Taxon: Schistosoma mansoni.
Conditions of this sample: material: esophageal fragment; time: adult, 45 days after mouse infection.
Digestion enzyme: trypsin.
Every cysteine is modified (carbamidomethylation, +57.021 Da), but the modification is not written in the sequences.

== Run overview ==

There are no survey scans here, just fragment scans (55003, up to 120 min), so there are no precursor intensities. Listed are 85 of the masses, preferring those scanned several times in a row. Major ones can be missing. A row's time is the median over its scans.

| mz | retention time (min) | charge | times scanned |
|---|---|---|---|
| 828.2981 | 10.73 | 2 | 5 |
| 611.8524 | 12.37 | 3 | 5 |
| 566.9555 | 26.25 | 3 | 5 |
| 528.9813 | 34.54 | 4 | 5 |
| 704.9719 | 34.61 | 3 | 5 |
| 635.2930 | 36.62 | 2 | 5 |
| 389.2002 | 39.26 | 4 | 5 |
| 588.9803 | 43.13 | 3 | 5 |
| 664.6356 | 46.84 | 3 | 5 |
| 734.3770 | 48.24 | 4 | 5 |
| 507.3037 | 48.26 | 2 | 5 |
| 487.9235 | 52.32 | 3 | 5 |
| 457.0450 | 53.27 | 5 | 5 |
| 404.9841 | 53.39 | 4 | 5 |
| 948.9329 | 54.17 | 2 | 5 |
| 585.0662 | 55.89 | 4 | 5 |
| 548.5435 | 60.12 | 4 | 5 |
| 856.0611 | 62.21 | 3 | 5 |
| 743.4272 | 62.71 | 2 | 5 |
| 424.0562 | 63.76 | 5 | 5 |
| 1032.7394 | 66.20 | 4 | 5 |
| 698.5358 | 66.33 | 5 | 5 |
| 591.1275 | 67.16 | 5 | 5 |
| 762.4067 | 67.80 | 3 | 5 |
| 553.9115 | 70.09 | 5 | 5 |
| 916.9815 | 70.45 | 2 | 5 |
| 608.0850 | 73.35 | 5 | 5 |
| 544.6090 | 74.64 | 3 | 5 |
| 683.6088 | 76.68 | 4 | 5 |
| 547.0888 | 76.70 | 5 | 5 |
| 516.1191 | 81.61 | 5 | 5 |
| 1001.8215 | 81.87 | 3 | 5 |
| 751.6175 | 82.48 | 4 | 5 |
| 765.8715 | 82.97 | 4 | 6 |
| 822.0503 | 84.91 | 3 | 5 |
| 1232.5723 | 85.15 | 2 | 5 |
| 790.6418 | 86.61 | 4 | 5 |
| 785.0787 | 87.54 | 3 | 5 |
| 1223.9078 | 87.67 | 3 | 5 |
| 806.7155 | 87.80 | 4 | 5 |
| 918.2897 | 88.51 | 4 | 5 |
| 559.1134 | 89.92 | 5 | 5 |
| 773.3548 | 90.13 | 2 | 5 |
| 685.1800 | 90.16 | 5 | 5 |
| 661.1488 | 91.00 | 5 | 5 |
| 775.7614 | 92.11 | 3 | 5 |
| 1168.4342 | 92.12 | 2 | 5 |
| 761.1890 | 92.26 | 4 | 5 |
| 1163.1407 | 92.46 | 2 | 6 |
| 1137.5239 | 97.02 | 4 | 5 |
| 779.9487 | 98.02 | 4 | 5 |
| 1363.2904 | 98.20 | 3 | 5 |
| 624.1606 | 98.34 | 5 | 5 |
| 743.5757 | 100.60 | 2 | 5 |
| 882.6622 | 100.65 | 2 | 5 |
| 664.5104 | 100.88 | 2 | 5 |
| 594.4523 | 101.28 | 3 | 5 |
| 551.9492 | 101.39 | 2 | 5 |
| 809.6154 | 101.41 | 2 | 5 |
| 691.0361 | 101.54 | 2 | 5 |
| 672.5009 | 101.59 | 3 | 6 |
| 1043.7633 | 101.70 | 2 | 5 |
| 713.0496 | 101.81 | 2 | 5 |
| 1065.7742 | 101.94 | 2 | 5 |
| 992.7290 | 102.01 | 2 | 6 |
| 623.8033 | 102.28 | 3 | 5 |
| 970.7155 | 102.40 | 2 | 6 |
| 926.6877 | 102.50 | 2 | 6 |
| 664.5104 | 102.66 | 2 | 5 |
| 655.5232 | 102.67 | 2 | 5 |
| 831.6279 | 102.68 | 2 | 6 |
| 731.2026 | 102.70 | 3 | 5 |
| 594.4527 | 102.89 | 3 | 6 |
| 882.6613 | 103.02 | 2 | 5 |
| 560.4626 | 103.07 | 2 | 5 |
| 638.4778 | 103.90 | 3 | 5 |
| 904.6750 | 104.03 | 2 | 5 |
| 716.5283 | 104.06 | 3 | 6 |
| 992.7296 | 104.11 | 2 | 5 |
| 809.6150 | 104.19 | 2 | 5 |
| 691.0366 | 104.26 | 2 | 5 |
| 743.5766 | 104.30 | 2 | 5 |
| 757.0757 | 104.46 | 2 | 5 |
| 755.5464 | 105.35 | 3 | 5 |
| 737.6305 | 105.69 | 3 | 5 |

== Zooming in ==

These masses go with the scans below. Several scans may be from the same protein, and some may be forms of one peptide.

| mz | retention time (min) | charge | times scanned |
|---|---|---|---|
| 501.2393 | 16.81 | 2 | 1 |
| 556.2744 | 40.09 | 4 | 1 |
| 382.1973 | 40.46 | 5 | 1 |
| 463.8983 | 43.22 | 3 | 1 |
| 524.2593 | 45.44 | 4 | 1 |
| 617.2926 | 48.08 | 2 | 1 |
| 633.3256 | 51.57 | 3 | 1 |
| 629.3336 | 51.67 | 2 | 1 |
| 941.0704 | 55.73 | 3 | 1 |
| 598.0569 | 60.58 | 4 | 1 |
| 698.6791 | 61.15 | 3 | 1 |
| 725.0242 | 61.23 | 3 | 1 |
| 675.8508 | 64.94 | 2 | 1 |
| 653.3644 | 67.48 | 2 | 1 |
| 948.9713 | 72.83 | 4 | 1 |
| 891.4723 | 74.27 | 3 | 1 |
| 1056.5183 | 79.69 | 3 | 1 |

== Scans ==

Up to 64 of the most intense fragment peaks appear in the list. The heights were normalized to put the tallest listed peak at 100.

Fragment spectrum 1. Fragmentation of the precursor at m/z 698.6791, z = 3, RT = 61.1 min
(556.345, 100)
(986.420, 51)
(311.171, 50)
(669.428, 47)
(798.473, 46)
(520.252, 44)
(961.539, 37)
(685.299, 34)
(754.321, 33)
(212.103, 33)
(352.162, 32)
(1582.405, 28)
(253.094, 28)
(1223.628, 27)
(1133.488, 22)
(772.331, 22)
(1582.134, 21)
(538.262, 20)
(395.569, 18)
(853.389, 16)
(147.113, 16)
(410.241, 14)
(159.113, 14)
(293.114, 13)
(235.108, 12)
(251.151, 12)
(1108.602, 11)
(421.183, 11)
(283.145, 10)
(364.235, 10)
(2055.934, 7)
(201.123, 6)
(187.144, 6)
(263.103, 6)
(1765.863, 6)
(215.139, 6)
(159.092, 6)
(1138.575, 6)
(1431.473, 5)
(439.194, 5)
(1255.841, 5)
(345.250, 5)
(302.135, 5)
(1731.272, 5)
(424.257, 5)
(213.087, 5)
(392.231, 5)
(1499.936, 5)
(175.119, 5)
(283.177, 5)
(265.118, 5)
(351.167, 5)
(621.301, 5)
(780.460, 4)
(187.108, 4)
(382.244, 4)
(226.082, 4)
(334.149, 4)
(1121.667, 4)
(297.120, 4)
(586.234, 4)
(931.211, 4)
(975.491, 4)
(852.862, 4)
Peak identities: 147.113 -> y1 +K; 345.250 -> y3 +VV; 556.345 -> y5 +PN; 669.428 -> y6 +L; 798.473 -> y7 +E; 961.539 -> y8 +Y; 1108.602 -> y9 +F; 1223.628 -> y10 +D; 253.094 -> b2 +DH; 352.162 -> b3 +V; 439.194 -> b4 +S; 538.262 -> b5 +V; 685.299 -> b6 +M[+15.9949]; 772.331 -> b7 +S; 986.420 -> b9 +VD; 1133.488 -> b10 +F; 780.460 -> y7-H2O; 334.149 -> b3-H2O; 421.183 -> b4-H2O; 520.252 -> b5-H2O; 621.301 -> b6-CH4SO; 754.321 -> b7-H2O; 853.389 -> b8-H2O; 159.113 -> int VS-CO; 187.108 -> int VS; 212.103 -> int PN; 235.108 -> int DF-CO; 263.103 -> int DF; 265.118 -> int YE-CO; 293.114 -> int YE; 302.135 -> int SVD; 311.171 -> int PNV; 410.241 -> int PNVV; 424.257 -> int LPNV
Best hit: DHVSVM[+15.9949]SVDFYELPNVVK
Posterior probability: 0.99
Other possibilities: none
Protein: MICOS complex subunit MIC60 (A0A3Q0KGG3)

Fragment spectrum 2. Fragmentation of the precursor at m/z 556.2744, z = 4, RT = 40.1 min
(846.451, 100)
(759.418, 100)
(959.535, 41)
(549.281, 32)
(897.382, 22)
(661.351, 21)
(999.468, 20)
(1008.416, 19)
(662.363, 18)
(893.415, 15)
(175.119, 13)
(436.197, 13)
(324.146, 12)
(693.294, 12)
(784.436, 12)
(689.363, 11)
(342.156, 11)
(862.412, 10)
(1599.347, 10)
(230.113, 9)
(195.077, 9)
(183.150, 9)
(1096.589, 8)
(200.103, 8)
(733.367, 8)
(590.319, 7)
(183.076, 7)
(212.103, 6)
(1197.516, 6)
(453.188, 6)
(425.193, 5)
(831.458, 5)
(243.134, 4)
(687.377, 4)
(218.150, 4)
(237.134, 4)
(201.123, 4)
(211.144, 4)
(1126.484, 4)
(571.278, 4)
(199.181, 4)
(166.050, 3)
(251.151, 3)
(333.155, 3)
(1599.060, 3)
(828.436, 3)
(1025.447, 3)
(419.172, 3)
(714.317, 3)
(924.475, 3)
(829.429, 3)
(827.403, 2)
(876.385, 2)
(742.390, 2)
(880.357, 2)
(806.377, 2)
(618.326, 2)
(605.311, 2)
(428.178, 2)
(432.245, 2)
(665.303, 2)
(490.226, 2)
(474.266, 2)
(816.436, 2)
Peak identities: 175.119 -> y1 +R; 436.197 -> y3 +CT; 549.281 -> y4 +L; 662.363 -> y5 +I; 759.418 -> y6 +P; 846.451 -> y7 +S; 959.535 -> y8 +L; 1096.589 -> y9 +H; 230.113 -> b2 +TQ; 1126.484 -> b10; 419.172 -> y3-NH3; 742.390 -> y6-NH3; 828.436 -> y7-H2O; 829.429 -> y7-NH3; 212.103 -> b2-H2O; 183.150 -> int PI-CO; 201.123 -> int LS; 211.144 -> int PI; 251.151 -> int HL; 333.155 -> int QGF; 342.156 -> int GFH; 428.178 -> int PNSE; 693.294 -> int PNSEQH
Best hit: TQGFHPNSEQHLSPILCTR
Posterior probability: 0.99
Other possibilities: none
Protein: Aspartyl aminopeptidase (A0A5K4F0Y0)
Probably mixed in: AQLEEVHEQMEGLR, charge 3, m/z 556.94; its peaks: 200.103 -> b2; 474.266 -> y4; 605.311 -> y5; 733.367 -> y6; 862.412 -> y7; 999.468 -> y8

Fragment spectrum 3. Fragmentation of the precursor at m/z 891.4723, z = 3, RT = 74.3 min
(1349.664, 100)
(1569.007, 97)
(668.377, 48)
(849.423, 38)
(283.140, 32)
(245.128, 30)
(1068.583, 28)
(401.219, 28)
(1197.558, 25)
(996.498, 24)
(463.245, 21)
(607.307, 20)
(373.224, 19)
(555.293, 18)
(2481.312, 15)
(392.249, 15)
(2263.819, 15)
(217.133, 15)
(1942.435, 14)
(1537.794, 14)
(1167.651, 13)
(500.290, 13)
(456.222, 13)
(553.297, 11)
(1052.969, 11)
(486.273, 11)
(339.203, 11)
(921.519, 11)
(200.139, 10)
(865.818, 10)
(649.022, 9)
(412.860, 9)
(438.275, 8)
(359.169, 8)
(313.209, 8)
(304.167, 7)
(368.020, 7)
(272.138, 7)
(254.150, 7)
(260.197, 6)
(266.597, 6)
Peak identities: 463.245 -> y3 +CRK; 849.423 -> y7; 996.498 -> y8 +F; 1349.664 -> y12; 254.150 -> b3 +GVP; 921.519 -> b10; 283.140 -> int PGQ; 304.167 -> int GFV; 359.169 -> int GPGF; 401.219 -> int PGFV; 456.222 -> int PGPGF; 500.290 -> int PVGFV; 555.293 -> int PGPGFV
Best hit: GVPGPGFVIPVGFVPGQAFGLTDCRK
Posterior probability: 0.60
Other possibilities: another sequence or form, 0.40
Protein: Calpain C (C02 family) (A0A3Q0KMT5), if the peptide is right

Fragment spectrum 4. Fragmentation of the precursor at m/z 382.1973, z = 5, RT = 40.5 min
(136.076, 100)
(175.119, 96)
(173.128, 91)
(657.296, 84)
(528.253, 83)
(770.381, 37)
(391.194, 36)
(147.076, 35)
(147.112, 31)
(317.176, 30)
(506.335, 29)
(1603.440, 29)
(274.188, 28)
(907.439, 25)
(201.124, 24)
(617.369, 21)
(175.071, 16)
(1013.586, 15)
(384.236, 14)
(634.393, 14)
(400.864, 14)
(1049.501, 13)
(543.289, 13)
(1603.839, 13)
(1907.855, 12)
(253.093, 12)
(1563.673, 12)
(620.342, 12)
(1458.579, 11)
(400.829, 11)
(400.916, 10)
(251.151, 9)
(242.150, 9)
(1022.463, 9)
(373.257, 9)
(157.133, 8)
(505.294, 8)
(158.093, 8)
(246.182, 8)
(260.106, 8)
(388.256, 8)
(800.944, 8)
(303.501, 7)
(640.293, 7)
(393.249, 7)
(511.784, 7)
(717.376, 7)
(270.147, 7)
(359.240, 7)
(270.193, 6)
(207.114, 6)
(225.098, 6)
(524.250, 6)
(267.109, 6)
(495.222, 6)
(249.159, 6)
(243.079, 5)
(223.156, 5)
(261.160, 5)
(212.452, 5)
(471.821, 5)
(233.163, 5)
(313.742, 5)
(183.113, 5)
Peak identities: 175.119 -> y1 +R; 391.194 -> y3 +SE; 528.253 -> y4 +H; 657.296 -> y5 +E; 770.381 -> y6 +L; 907.439 -> y7 +H; 1022.463 -> y8 +D; 201.124 -> b2 +IS; 158.093 -> y1-NH3; 183.113 -> b2-H2O; 270.147 -> b3-H2O; 173.128 -> a2; 147.076 -> int SS-CO; 175.071 -> int SS; 223.156 -> int HL-CO; 225.098 -> int HS; 242.150 -> int LQ; 251.151 -> int HL; 253.093 -> int DH; 267.109 -> int EH; 495.222 -> int DHLE
Best hit: ISSLQDKLDHLEHSER
Posterior probability: 0.99
Other possibilities: none
Protein: MICOS complex subunit MIC60 (A0A3Q0KGG3)

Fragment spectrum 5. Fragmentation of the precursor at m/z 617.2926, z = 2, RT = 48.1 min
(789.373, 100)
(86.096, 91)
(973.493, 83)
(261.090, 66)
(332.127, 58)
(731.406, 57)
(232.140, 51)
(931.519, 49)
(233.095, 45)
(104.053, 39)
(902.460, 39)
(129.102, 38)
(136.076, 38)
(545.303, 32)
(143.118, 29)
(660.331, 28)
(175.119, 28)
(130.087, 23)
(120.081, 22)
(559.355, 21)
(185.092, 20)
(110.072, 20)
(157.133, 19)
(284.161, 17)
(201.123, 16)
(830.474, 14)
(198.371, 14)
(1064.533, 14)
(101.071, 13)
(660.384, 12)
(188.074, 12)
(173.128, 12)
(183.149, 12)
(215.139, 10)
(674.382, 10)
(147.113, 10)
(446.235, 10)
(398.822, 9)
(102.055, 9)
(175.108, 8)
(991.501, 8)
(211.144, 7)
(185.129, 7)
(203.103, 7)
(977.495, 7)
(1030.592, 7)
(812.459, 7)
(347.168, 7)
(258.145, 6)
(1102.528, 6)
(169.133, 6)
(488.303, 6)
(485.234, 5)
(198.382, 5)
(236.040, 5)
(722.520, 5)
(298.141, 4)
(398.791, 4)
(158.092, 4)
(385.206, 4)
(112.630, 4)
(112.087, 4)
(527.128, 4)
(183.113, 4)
Peak identities: 175.119 -> y1 +R; 232.140 -> y2 +G; 347.168 -> y3 +D; 446.235 -> y4 +V; 545.303 -> y5 +V; 660.331 -> y6 +D; 789.373 -> y7 +E; 902.460 -> y8 +I; 973.493 -> y9 +A; 1102.528 -> y10 +E; 261.090 -> b2 +ME; 332.127 -> b3 +A; 158.092 -> y1-NH3; 233.095 -> a2; 157.133 -> int AI-CO; 185.129 -> int AI; 86.096 -> immonium L/I; 102.055 -> immonium E; 104.053 -> immonium M; 112.087 -> immonium R-NH3
Best hit: MEAIEDVVDGR
Posterior probability: 0.99
Other possibilities: none
Protein: MICOS complex subunit MIC60 (A0A3Q0KGG3)

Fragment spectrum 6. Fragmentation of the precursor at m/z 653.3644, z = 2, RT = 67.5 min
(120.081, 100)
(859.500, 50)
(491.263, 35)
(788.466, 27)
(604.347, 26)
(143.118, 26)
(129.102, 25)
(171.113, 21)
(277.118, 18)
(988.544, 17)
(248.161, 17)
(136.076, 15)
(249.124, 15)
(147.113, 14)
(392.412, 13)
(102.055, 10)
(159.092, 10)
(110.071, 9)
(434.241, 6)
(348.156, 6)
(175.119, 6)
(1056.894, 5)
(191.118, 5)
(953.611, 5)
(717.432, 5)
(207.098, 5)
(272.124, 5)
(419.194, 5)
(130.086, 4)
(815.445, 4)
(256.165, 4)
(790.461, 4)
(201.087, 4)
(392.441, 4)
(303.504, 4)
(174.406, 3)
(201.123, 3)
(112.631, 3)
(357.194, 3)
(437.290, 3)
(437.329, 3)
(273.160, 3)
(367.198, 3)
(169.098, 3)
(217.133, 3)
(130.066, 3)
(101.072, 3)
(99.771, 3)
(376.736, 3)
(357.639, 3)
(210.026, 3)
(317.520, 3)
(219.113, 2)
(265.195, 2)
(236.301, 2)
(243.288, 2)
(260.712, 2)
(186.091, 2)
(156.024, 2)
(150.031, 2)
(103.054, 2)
Peak identities: 147.113 -> y1 +K; 248.161 -> y2 +T; 434.241 -> y3 +W; 491.263 -> y4 +G; 604.347 -> y5 +I; 717.432 -> y6 +L; 788.466 -> y7 +A; 859.500 -> y8 +A; 988.544 -> y9 +E; 171.113 -> b2 +VA; 129.102 -> y1-H2O; 130.086 -> y1-NH3; 143.118 -> a2; 191.118 -> int AF-CO; 201.087 -> int EA; 219.113 -> int AF; 249.124 -> int FE-CO; 256.165 -> int AAL; 272.124 -> int EAA; 277.118 -> int FE; 348.156 -> int AFE; 357.194 -> int IGW; 419.194 -> int AFEA; 102.055 -> immonium E; 120.081 -> immonium F; 159.092 -> immonium W
Best hit: VAFEAALIGWTK
Posterior probability: 0.99
Other possibilities: none
Protein: MICOS complex subunit MIC60 (A0A3Q0KGG3)

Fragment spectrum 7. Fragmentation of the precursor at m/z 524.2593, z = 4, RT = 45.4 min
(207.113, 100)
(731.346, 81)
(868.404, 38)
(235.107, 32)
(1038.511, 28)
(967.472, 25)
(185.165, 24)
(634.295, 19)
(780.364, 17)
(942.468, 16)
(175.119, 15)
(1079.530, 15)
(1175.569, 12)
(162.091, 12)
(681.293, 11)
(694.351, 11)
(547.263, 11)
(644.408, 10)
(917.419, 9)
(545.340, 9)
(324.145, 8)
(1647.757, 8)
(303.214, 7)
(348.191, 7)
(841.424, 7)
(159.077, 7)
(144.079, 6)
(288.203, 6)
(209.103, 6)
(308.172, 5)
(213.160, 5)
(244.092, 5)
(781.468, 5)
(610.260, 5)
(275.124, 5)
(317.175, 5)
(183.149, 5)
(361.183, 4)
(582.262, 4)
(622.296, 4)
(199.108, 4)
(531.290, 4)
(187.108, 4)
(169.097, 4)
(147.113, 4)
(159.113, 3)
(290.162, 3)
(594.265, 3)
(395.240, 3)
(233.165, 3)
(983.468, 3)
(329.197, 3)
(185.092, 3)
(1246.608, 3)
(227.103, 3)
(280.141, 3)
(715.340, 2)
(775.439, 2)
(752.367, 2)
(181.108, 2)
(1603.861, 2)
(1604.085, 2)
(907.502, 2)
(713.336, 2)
Peak identities: 175.119 -> y1 +R; 361.183 -> y3 +GE; 547.263 -> y4 +W; 634.295 -> y5 +S; 731.346 -> y6 +P; 868.404 -> y7 +H; 967.472 -> y8 +V; 1038.511 -> y9 +A; 1175.569 -> y10 +H; 1246.608 -> y11 +A; 1647.757 -> y15; 235.107 -> b2 +SF; 348.191 -> b3 +L; 713.336 -> y6-H2O; 207.113 -> a2; 159.077 -> int SA; 159.113 -> int VS-CO; 169.097 -> int VS-H2O; 181.108 -> int AH-CO; 185.092 -> int PS; 185.165 -> int LV-CO; 187.108 -> int VS; 209.103 -> int AH; 213.160 -> int LV; 244.092 -> int DQ; 280.141 -> int AHA; 308.172 -> int HAV
Best hit: SFLVSADQAHAVHPSWGER
Posterior probability: 0.99
Other possibilities: none
Protein: Aspartyl aminopeptidase (A0A5K4F0Y0)

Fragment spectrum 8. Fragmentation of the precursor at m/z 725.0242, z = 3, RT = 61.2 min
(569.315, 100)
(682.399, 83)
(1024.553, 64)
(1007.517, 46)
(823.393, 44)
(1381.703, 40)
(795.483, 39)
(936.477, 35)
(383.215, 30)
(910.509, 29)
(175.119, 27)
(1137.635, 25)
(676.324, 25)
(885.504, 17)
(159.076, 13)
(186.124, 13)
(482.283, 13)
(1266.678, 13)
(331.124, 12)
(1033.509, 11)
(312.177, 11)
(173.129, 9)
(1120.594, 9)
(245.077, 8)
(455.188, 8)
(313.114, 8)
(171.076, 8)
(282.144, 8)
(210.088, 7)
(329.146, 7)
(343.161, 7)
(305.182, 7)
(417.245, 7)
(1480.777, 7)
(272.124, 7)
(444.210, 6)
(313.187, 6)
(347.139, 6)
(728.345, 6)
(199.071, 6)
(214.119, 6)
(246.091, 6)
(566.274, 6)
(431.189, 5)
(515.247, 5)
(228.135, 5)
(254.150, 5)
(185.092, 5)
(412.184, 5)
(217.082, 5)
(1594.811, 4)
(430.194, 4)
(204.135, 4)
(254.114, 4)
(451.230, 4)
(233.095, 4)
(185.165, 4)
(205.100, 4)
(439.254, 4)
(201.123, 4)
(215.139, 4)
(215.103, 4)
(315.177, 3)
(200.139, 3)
Peak identities: 175.119 -> y1 +R; 312.177 -> y2 +H; 383.215 -> y3 +A; 482.283 -> y4 +V; 569.315 -> y5 +S; 682.399 -> y6 +I; 795.483 -> y7 +L; 910.509 -> y8 +D; 1024.553 -> y9 +N; 1137.635 -> y10 +L; 1266.678 -> y11 +E; 1381.703 -> y12 +D; 1480.777 -> y13 +V; 1594.811 -> y14 +N; 159.076 -> b2 +GT; 1007.517 -> y9-NH3; 329.146 -> b4-H2O; 430.194 -> b5-H2O; 173.129 -> int IS-CO; 186.124 -> int NV-CO; 200.139 -> int LN-CO; 201.123 -> int IS; 205.100 -> int TM-CO; 214.119 -> int NV; 215.103 -> int VD; 217.082 -> int DE-CO; 228.135 -> int LN; 233.095 -> int TM; 245.077 -> int DE; 246.091 -> int MN; 343.161 -> int LND; 347.139 -> int TMN
Best hit: GTSTTMNVDELNDLISVAHR
Posterior probability: 0.99
Other possibilities: none
Protein: MICOS complex subunit MIC60 (A0A3Q0KGG3)

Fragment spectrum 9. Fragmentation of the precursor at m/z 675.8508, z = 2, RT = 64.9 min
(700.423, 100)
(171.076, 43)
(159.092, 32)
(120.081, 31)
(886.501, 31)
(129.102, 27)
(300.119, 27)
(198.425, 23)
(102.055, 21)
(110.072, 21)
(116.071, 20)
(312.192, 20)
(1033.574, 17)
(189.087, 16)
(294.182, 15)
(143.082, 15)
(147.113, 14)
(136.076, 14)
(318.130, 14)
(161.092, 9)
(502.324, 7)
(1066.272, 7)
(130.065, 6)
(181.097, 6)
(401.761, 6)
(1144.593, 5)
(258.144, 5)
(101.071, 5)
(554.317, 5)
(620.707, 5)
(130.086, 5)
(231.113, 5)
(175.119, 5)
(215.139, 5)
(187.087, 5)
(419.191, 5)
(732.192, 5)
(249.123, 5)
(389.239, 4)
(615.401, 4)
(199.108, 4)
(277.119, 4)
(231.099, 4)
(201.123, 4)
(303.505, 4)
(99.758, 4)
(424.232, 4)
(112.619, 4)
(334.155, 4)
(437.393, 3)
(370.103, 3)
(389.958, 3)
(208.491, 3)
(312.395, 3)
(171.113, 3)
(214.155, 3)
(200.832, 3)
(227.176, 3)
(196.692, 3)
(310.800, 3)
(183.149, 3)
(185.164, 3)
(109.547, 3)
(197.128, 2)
Peak identities: 147.113 -> y1 +K; 389.239 -> y3 +LE; 502.324 -> y4 +L; 700.423 -> y6 +PT; 886.501 -> y7 +W; 1033.574 -> y8 +F; 189.087 -> b2 +ST; 318.130 -> b3 +E; 129.102 -> y1-H2O; 130.086 -> y1-NH3; 258.144 -> y2-H2O; 171.076 -> b2-H2O; 300.119 -> b3-H2O; 161.092 -> a2; 171.113 -> int PT-CO; 181.097 -> int PT-H2O; 197.128 -> int TL-H2O; 199.108 -> int PT; 215.139 -> int TL; 227.176 -> int LL; 231.099 -> int TE; 249.123 -> int EF-CO; 277.119 -> int EF; 294.182 -> int PTL-H2O; 312.192 -> int PTL; 334.155 -> int FW; 554.317 -> int PTLLE; 102.055 -> immonium E; 120.081 -> immonium F; 159.092 -> immonium W
Best hit: STEFWPTLLEK
Posterior probability: 0.99
Other possibilities: none
Protein: Calpain C (C02 family) (A0A3Q0KMT5)

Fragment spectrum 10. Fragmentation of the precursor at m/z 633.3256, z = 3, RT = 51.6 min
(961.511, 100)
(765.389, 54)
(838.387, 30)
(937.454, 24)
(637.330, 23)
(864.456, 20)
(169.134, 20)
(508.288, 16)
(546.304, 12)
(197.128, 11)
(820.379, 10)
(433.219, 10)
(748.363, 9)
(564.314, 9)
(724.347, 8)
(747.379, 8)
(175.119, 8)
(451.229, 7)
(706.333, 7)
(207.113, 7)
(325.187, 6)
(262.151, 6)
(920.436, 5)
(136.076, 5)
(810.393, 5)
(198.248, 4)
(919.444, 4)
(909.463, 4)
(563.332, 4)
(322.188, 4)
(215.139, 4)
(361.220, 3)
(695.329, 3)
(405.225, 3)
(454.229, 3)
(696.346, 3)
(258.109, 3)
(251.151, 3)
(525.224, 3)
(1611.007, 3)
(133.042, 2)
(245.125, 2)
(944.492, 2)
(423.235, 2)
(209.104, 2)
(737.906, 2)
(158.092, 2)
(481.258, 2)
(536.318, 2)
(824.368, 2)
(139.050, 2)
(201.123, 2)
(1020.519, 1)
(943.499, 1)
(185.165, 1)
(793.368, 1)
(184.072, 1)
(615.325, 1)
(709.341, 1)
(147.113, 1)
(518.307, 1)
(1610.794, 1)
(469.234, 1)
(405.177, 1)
Peak identities: 175.119 -> y1 +R; 262.151 -> y2 +S; 361.220 -> y3 +V; 508.288 -> y4 +F; 637.330 -> y5 +E; 765.389 -> y6 +Q; 864.456 -> y7 +V; 961.511 -> y8 +P; 481.258 -> y8++; 451.229 -> b4; 564.314 -> b5 +L; 724.347 -> b6 +C; 838.387 -> b7 +N; 937.454 -> b8 +V; 469.234 -> b8++; 158.092 -> y1-NH3; 245.125 -> y2-NH3; 747.379 -> y6-H2O; 748.363 -> y6-NH3; 943.499 -> y8-H2O; 944.492 -> y8-NH3; 433.219 -> b4-H2O; 546.304 -> b5-H2O; 706.333 -> b6-H2O; 820.379 -> b7-H2O; 919.444 -> b8-H2O; 920.436 -> b8-NH3; 810.393 -> b14-NH3++; 215.139 -> a2; 423.235 -> a4; 536.318 -> a5; 696.346 -> a6; 909.463 -> a8; 169.134 -> int VP-CO; 197.128 -> int VP; 209.104 -> int AH; 251.151 -> int HL; 258.109 -> int QE; 322.188 -> int IAH; 325.187 -> int PVQ; 405.177 -> int QEF; 454.229 -> int PVQE; 525.224 -> int HLCN; 133.042 -> immonium C(cam)
Best hit: EIAHLCNVPVQEFVSR
Posterior probability: 0.99
Other possibilities: none
Protein: Aspartyl aminopeptidase (A0A5K4F0Y0)

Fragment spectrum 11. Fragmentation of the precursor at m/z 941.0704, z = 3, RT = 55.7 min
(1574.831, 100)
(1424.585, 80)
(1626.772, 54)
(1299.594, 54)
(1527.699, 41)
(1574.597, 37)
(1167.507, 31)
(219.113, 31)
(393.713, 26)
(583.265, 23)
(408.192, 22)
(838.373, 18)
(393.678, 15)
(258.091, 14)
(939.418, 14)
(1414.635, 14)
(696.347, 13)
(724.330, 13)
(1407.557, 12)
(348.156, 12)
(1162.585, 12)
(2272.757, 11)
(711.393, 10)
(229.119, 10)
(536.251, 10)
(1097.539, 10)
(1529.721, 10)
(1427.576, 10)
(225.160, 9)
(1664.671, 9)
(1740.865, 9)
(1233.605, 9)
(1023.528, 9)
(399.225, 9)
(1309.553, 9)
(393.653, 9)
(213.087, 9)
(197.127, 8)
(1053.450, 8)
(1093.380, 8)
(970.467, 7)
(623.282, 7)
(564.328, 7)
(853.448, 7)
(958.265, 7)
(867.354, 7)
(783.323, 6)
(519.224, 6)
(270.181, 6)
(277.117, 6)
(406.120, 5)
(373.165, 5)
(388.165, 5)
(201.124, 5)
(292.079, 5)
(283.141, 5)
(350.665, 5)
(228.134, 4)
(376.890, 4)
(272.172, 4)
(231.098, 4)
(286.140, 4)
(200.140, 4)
Peak identities: 408.192 -> y3 +CTK; 536.251 -> y4 +Q; 623.282 -> y5 +S; 724.330 -> y6 +T; 838.373 -> y7 +N; 939.418 -> y8 +T; 1167.507 -> y10 +NN; 1424.585 -> y12 +PC; 219.113 -> b2 +AF; 348.156 -> b3 +E; 519.224 -> y4-NH3; 1407.557 -> y12-NH3; 388.165 -> int CNL; 406.120 -> int MCN
Best hit: AFEMCNLSETLTPCNNTNTSQCTK
Posterior probability: 0.90
Other possibilities: none
Protein: Aspartyl aminopeptidase (A0A5K4F0Y0)
Probably mixed in: IGVETPGQYHIVLDSDQEEFGGFKR, charge 3, m/z 941.13; its peaks: 270.181 -> b3; 399.225 -> b4; 564.328 -> y5; 711.393 -> y6; 1097.539 -> y9; 1299.594 -> y11; 1527.699 -> y13; 1626.772 -> y14

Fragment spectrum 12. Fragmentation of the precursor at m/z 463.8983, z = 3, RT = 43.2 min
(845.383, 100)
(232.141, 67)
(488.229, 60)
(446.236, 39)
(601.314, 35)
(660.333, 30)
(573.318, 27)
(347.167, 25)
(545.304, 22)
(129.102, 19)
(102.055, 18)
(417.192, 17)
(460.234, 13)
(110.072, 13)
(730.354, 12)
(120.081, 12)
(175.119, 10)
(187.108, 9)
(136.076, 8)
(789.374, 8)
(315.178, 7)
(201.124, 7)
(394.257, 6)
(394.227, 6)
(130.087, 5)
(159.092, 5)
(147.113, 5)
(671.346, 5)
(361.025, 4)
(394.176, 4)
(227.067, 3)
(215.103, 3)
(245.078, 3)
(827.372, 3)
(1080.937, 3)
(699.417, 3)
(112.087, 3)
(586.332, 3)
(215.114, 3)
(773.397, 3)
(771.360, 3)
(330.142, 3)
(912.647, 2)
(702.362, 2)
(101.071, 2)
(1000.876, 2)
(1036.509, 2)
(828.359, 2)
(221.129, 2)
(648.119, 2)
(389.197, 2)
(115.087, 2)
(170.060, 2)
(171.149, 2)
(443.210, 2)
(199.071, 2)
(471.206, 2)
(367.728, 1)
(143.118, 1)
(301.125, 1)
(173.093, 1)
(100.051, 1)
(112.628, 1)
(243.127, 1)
Compared with scan 5, the neutral mass is about 156.10 Da heavier. Shared peaks include scan 5's y1, y2, y3, y4, y5, y6 and y7. Moved by the same mass: scan 5's b2 to 417.192 (b3 here), b3 to 488.229 (b4 here).
Peak identities: 175.119 -> y1 +R; 232.141 -> y2 +G; 347.167 -> y3 +D; 446.236 -> y4 +V; 545.304 -> y5 +V; 660.333 -> y6 +D; 789.374 -> y7 +E; 417.192 -> b3 +RME; 488.229 -> b4 +A; 601.314 -> b5 +I; 730.354 -> b6 +E; 845.383 -> b7 +D; 215.114 -> y2-NH3; 330.142 -> y3-NH3; 771.360 -> y7-H2O; 471.206 -> b4-NH3; 827.372 -> b7-H2O; 828.359 -> b7-NH3; 389.197 -> a3; 460.234 -> a4; 573.318 -> a5; 702.362 -> a6; 187.108 -> int DV-CO; 215.103 -> int DV; 227.067 -> int ED-H2O; 245.078 -> int ED; 102.055 -> immonium E; 112.087 -> immonium R-NH3
Best hit: RMEAIEDVVDGR
Posterior probability: 0.99
Other possibilities: none
Protein: MICOS complex subunit MIC60 (A0A3Q0KGG3)

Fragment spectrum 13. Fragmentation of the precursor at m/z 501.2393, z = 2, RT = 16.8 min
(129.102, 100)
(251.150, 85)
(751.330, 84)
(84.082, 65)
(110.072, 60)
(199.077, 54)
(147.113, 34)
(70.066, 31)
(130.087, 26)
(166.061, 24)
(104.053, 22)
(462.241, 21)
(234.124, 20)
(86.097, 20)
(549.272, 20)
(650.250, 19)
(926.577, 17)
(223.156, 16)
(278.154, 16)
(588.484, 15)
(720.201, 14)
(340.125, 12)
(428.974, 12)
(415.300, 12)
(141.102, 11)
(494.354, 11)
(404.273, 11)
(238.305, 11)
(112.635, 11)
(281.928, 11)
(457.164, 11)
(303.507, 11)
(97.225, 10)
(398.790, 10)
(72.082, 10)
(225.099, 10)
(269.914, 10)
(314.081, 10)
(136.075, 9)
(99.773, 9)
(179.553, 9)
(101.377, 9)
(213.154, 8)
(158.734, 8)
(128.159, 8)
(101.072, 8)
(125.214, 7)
Peak identities: 147.113 -> y1 +K; 278.154 -> y2 +M; 462.241 -> y4 +PS; 549.272 -> y5 +S; 751.330 -> y7 +SD; 251.150 -> b2 +LH; 129.102 -> y1-H2O; 130.087 -> y1-NH3; 223.156 -> a2; 225.099 -> int HS; 340.125 -> int HSD; 70.066 -> immonium P; 84.082 -> immonium K-NH3; 86.097 -> immonium L/I; 104.053 -> immonium M; 110.072 -> immonium H
Best hit: LHSDSPSMK
Posterior probability: 0.99
Other possibilities: none
Protein: MICOS complex subunit MIC60 (A0A3Q0KGG3)

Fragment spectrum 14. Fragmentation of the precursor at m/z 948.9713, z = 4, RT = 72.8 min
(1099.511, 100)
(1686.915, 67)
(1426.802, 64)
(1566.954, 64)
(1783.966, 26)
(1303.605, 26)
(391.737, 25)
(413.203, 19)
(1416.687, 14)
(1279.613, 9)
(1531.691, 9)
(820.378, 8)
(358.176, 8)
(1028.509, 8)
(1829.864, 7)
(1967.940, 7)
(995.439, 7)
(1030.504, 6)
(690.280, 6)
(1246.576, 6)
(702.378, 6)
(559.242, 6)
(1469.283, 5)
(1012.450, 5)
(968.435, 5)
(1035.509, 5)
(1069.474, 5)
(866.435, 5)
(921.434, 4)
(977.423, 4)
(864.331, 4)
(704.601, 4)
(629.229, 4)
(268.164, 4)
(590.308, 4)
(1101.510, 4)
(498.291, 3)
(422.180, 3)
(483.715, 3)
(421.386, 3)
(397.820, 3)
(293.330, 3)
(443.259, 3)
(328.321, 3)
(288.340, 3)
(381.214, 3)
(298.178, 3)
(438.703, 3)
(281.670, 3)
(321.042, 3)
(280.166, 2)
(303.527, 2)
Peak identities: 422.180 -> y3 +SCR; 559.242 -> y4 +H; 690.280 -> y5 +M; 1099.511 -> y9; 1246.576 -> y10 +F; 1303.605 -> y11 +G; 1416.687 -> y12 +L; 1531.691 -> y13 +D; 1012.450 -> b9; 1069.474 -> b10 +G; 1279.613 -> b12 +PL; 1967.940 -> y18-NH3; 995.439 -> b9-NH3; 268.164 -> int IGP; 280.166 -> int VPT-H2O; 298.178 -> int VPT; 413.203 -> int PTVD; 498.291 -> int PLLSS
Best hit: QDIHCGSTIGPLLSSQLGVPTVDLGFPQLAMHSCR via the M+1 peak
Posterior probability: 0.85
Other possibilities: QDIHCGSTIGPLLSSQ[+0.9840]LGVPTVDLGFPQLAMHSCR, 0.05
Deamidation and a 13C precursor both add about 1 Da.
Protein: Aspartyl aminopeptidase (A0A5K4F0Y0)

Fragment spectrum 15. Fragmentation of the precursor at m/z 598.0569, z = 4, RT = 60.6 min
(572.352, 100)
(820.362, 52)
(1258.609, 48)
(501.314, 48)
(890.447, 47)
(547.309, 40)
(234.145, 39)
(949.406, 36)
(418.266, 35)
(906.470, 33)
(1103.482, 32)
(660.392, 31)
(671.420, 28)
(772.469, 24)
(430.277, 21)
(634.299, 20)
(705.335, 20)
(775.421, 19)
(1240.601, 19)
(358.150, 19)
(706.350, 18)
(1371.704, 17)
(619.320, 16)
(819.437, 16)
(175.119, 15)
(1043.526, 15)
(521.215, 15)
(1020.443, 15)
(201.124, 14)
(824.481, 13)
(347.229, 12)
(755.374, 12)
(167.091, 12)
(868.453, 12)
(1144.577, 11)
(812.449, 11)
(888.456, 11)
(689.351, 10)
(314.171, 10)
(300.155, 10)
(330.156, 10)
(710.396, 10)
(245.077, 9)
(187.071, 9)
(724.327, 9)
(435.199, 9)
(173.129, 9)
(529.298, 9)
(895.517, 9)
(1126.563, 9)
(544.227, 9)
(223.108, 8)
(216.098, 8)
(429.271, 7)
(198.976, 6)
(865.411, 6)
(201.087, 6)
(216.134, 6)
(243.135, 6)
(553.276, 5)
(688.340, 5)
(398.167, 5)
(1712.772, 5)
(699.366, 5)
Peak identities: 234.145 -> y2 +SK; 347.229 -> y3 +L; 418.266 -> y4 +A; 547.309 -> y5 +E; 660.392 -> y6 +L; 775.421 -> y7 +D; 890.447 -> y8 +D; 435.199 -> b3 +YRD; 619.320 -> b5 +LA; 706.350 -> b6 +S; 819.437 -> b7 +L; 906.470 -> b8 +S; 1043.526 -> b9 +H; 1144.577 -> b10 +T; 1258.609 -> b11 +N; 1371.704 -> b12 +L; 865.411 -> b15++ +QDD; 216.134 -> y2-H2O; 201.124 -> y4-NH3++; 529.298 -> y5-H2O; 688.340 -> b6-H2O; 888.456 -> b8-H2O; 1126.563 -> b10-H2O; 1240.601 -> b11-H2O; 201.087 -> int EA; 216.098 -> int TN; 243.135 -> int LE; 300.155 -> int DLA; 314.171 -> int LEA
Best hit: YRDLASLSHTNLQDDLEALSK
Posterior probability: 0.99
Other possibilities: none
Protein: MICOS complex subunit MIC60 (A0A3Q0KGG3)

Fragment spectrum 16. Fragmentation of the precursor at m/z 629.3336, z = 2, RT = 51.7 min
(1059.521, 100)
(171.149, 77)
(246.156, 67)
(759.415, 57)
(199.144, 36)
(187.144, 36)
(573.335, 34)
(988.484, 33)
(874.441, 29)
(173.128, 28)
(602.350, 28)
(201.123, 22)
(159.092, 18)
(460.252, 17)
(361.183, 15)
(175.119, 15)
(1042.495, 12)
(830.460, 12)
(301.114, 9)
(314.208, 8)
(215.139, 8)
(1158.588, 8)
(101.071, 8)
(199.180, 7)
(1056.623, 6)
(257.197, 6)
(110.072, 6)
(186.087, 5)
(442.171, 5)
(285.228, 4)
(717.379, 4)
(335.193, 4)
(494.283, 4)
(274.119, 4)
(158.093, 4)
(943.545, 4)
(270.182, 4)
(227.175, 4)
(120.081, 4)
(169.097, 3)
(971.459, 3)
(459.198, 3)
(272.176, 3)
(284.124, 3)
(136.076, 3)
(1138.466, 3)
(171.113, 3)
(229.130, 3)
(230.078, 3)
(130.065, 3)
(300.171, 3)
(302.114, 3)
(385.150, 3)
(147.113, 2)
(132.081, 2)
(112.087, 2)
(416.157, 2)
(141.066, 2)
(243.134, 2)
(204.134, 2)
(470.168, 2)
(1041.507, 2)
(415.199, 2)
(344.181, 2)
Peak identities: 175.119 -> y1 +R; 246.156 -> y2 +A; 361.183 -> y3 +D; 460.252 -> y4 +V; 573.335 -> y5 +L; 759.415 -> y6 +W; 874.441 -> y7 +D; 988.484 -> y8 +N; 1059.521 -> y9 +A; 1158.588 -> y10 +V; 199.144 -> b2 +VV; 270.182 -> b3 +A; 158.093 -> y1-NH3; 229.130 -> y2-NH3; 971.459 -> y8-NH3; 1041.507 -> y9-H2O; 1042.495 -> y9-NH3; 171.149 -> a2; 171.113 -> int VA; 186.087 -> int AN; 230.078 -> int ND; 272.176 -> int WL-CO; 274.119 -> int DW-CO; 300.171 -> int WL; 301.114 -> int AND; 302.114 -> int DW; 415.199 -> int DWL; 416.157 -> int NDW; 112.087 -> immonium R-NH3; 159.092 -> immonium W
Best hit: VVANDWLVDAR
Posterior probability: 0.99
Other possibilities: none
Protein: MICOS complex subunit MIC60 (A0A3Q0KGG3)
Probably mixed in: TVLIIDPAVSTK, charge 2, m/z 628.88; its peaks: 147.113 -> y1; 201.123 -> b2; 314.208 -> b3; 335.193 -> y3; 602.350 -> y6; 717.379 -> y7; 830.460 -> y8; 943.545 -> y9; 1056.623 -> y10

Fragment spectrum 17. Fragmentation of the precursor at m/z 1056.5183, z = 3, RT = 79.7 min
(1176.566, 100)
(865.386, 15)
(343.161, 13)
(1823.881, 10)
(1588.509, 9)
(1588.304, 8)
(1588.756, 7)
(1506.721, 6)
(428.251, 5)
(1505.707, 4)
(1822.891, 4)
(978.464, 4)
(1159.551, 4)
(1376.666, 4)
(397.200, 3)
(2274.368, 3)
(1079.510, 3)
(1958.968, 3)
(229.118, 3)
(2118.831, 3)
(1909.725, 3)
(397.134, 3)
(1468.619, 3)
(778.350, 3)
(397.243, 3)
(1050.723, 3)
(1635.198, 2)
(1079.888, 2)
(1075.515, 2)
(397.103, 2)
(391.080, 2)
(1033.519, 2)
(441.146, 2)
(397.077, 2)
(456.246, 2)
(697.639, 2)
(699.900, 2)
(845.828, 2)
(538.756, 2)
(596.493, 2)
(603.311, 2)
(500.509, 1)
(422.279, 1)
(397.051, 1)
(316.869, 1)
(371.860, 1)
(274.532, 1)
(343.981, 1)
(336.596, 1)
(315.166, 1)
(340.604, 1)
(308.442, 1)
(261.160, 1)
Peak identities: 778.350 -> y6; 865.386 -> y7 +S; 978.464 -> y8 +L; 1079.510 -> y9 +T; 1176.566 -> y10 +P; 1376.666 -> y12 +SL; 1505.707 -> y13 +E; 1822.891 -> y16 +GFI; 229.118 -> b2 +LD; 343.161 -> b3 +N; 456.246 -> b4 +L; 603.311 -> b5 +F; 1159.551 -> y10-NH3; 315.166 -> a3; 428.251 -> a4; 261.160 -> int LF; 1506.721 -> y13 iso1
Best hit: LDNLFNSYAGLHGFIESLPTLSSECNIR
Posterior probability: 0.90
Other possibilities: none
Protein: Aspartyl aminopeptidase (A0A5K4F0Y0)

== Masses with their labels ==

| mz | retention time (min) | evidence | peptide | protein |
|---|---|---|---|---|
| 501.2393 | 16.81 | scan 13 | LHSDSPSMK | MICOS complex subunit MIC60 (A0A3Q0KGG3) |
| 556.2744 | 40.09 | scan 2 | TQGFHPNSEQHLSPILCTR | Aspartyl aminopeptidase (A0A5K4F0Y0) |
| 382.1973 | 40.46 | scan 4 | ISSLQDKLDHLEHSER | MICOS complex subunit MIC60 (A0A3Q0KGG3) |
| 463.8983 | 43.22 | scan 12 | RMEAIEDVVDGR | MICOS complex subunit MIC60 (A0A3Q0KGG3) |
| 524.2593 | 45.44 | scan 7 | SFLVSADQAHAVHPSWGER | Aspartyl aminopeptidase (A0A5K4F0Y0) |
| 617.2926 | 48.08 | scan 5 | MEAIEDVVDGR | MICOS complex subunit MIC60 (A0A3Q0KGG3) |
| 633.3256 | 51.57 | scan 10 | EIAHLCNVPVQEFVSR | Aspartyl aminopeptidase (A0A5K4F0Y0) |
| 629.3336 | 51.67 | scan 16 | VVANDWLVDAR | MICOS complex subunit MIC60 (A0A3Q0KGG3) |
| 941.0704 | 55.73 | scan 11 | AFEMCNLSETLTPCNNTNTSQCTK | Aspartyl aminopeptidase (A0A5K4F0Y0) |
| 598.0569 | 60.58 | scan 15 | YRDLASLSHTNLQDDLEALSK | MICOS complex subunit MIC60 (A0A3Q0KGG3) |
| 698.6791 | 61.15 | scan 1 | DHVSVM[+15.9949]SVDFYELPNVVK | MICOS complex subunit MIC60 (A0A3Q0KGG3) |
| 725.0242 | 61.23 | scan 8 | GTSTTMNVDELNDLISVAHR | MICOS complex subunit MIC60 (A0A3Q0KGG3) |
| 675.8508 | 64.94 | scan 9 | STEFWPTLLEK | Calpain C (C02 family) (A0A3Q0KMT5) |
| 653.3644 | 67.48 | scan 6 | VAFEAALIGWTK | MICOS complex subunit MIC60 (A0A3Q0KGG3) |
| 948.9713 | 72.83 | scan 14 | QDIHCGSTIGPLLSSQLGVPTVDLGFPQLAMHSCR via the M+1 peak | Aspartyl aminopeptidase (A0A5K4F0Y0) |
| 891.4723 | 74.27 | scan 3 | GVPGPGFVIPVGFVPGQAFGLTDCRK (uncertain) | Calpain C (C02 family) (A0A3Q0KMT5), if the peptide is right |
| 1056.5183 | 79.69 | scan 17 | LDNLFNSYAGLHGFIESLPTLSSECNIR | Aspartyl aminopeptidase (A0A5K4F0Y0) |

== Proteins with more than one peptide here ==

- Scans 1, 4, 5, 6, 8, 12, 13, 15 and 16: 9 peptides of MICOS complex subunit MIC60 (A0A3Q0KGG3). These scans cover residues 168-185, 312-332, 342-361, 363-378, 469-492, 516-524 and 708-718 of its 746 residues.
- Scans 2, 7, 10, 11, 14 and 17: 6 peptides of Aspartyl aminopeptidase (A0A5K4F0Y0). These scans cover residues 1141-1159, 1246-1273, 1306-1329, 1343-1361 and 1396-1446 of its 1501 residues.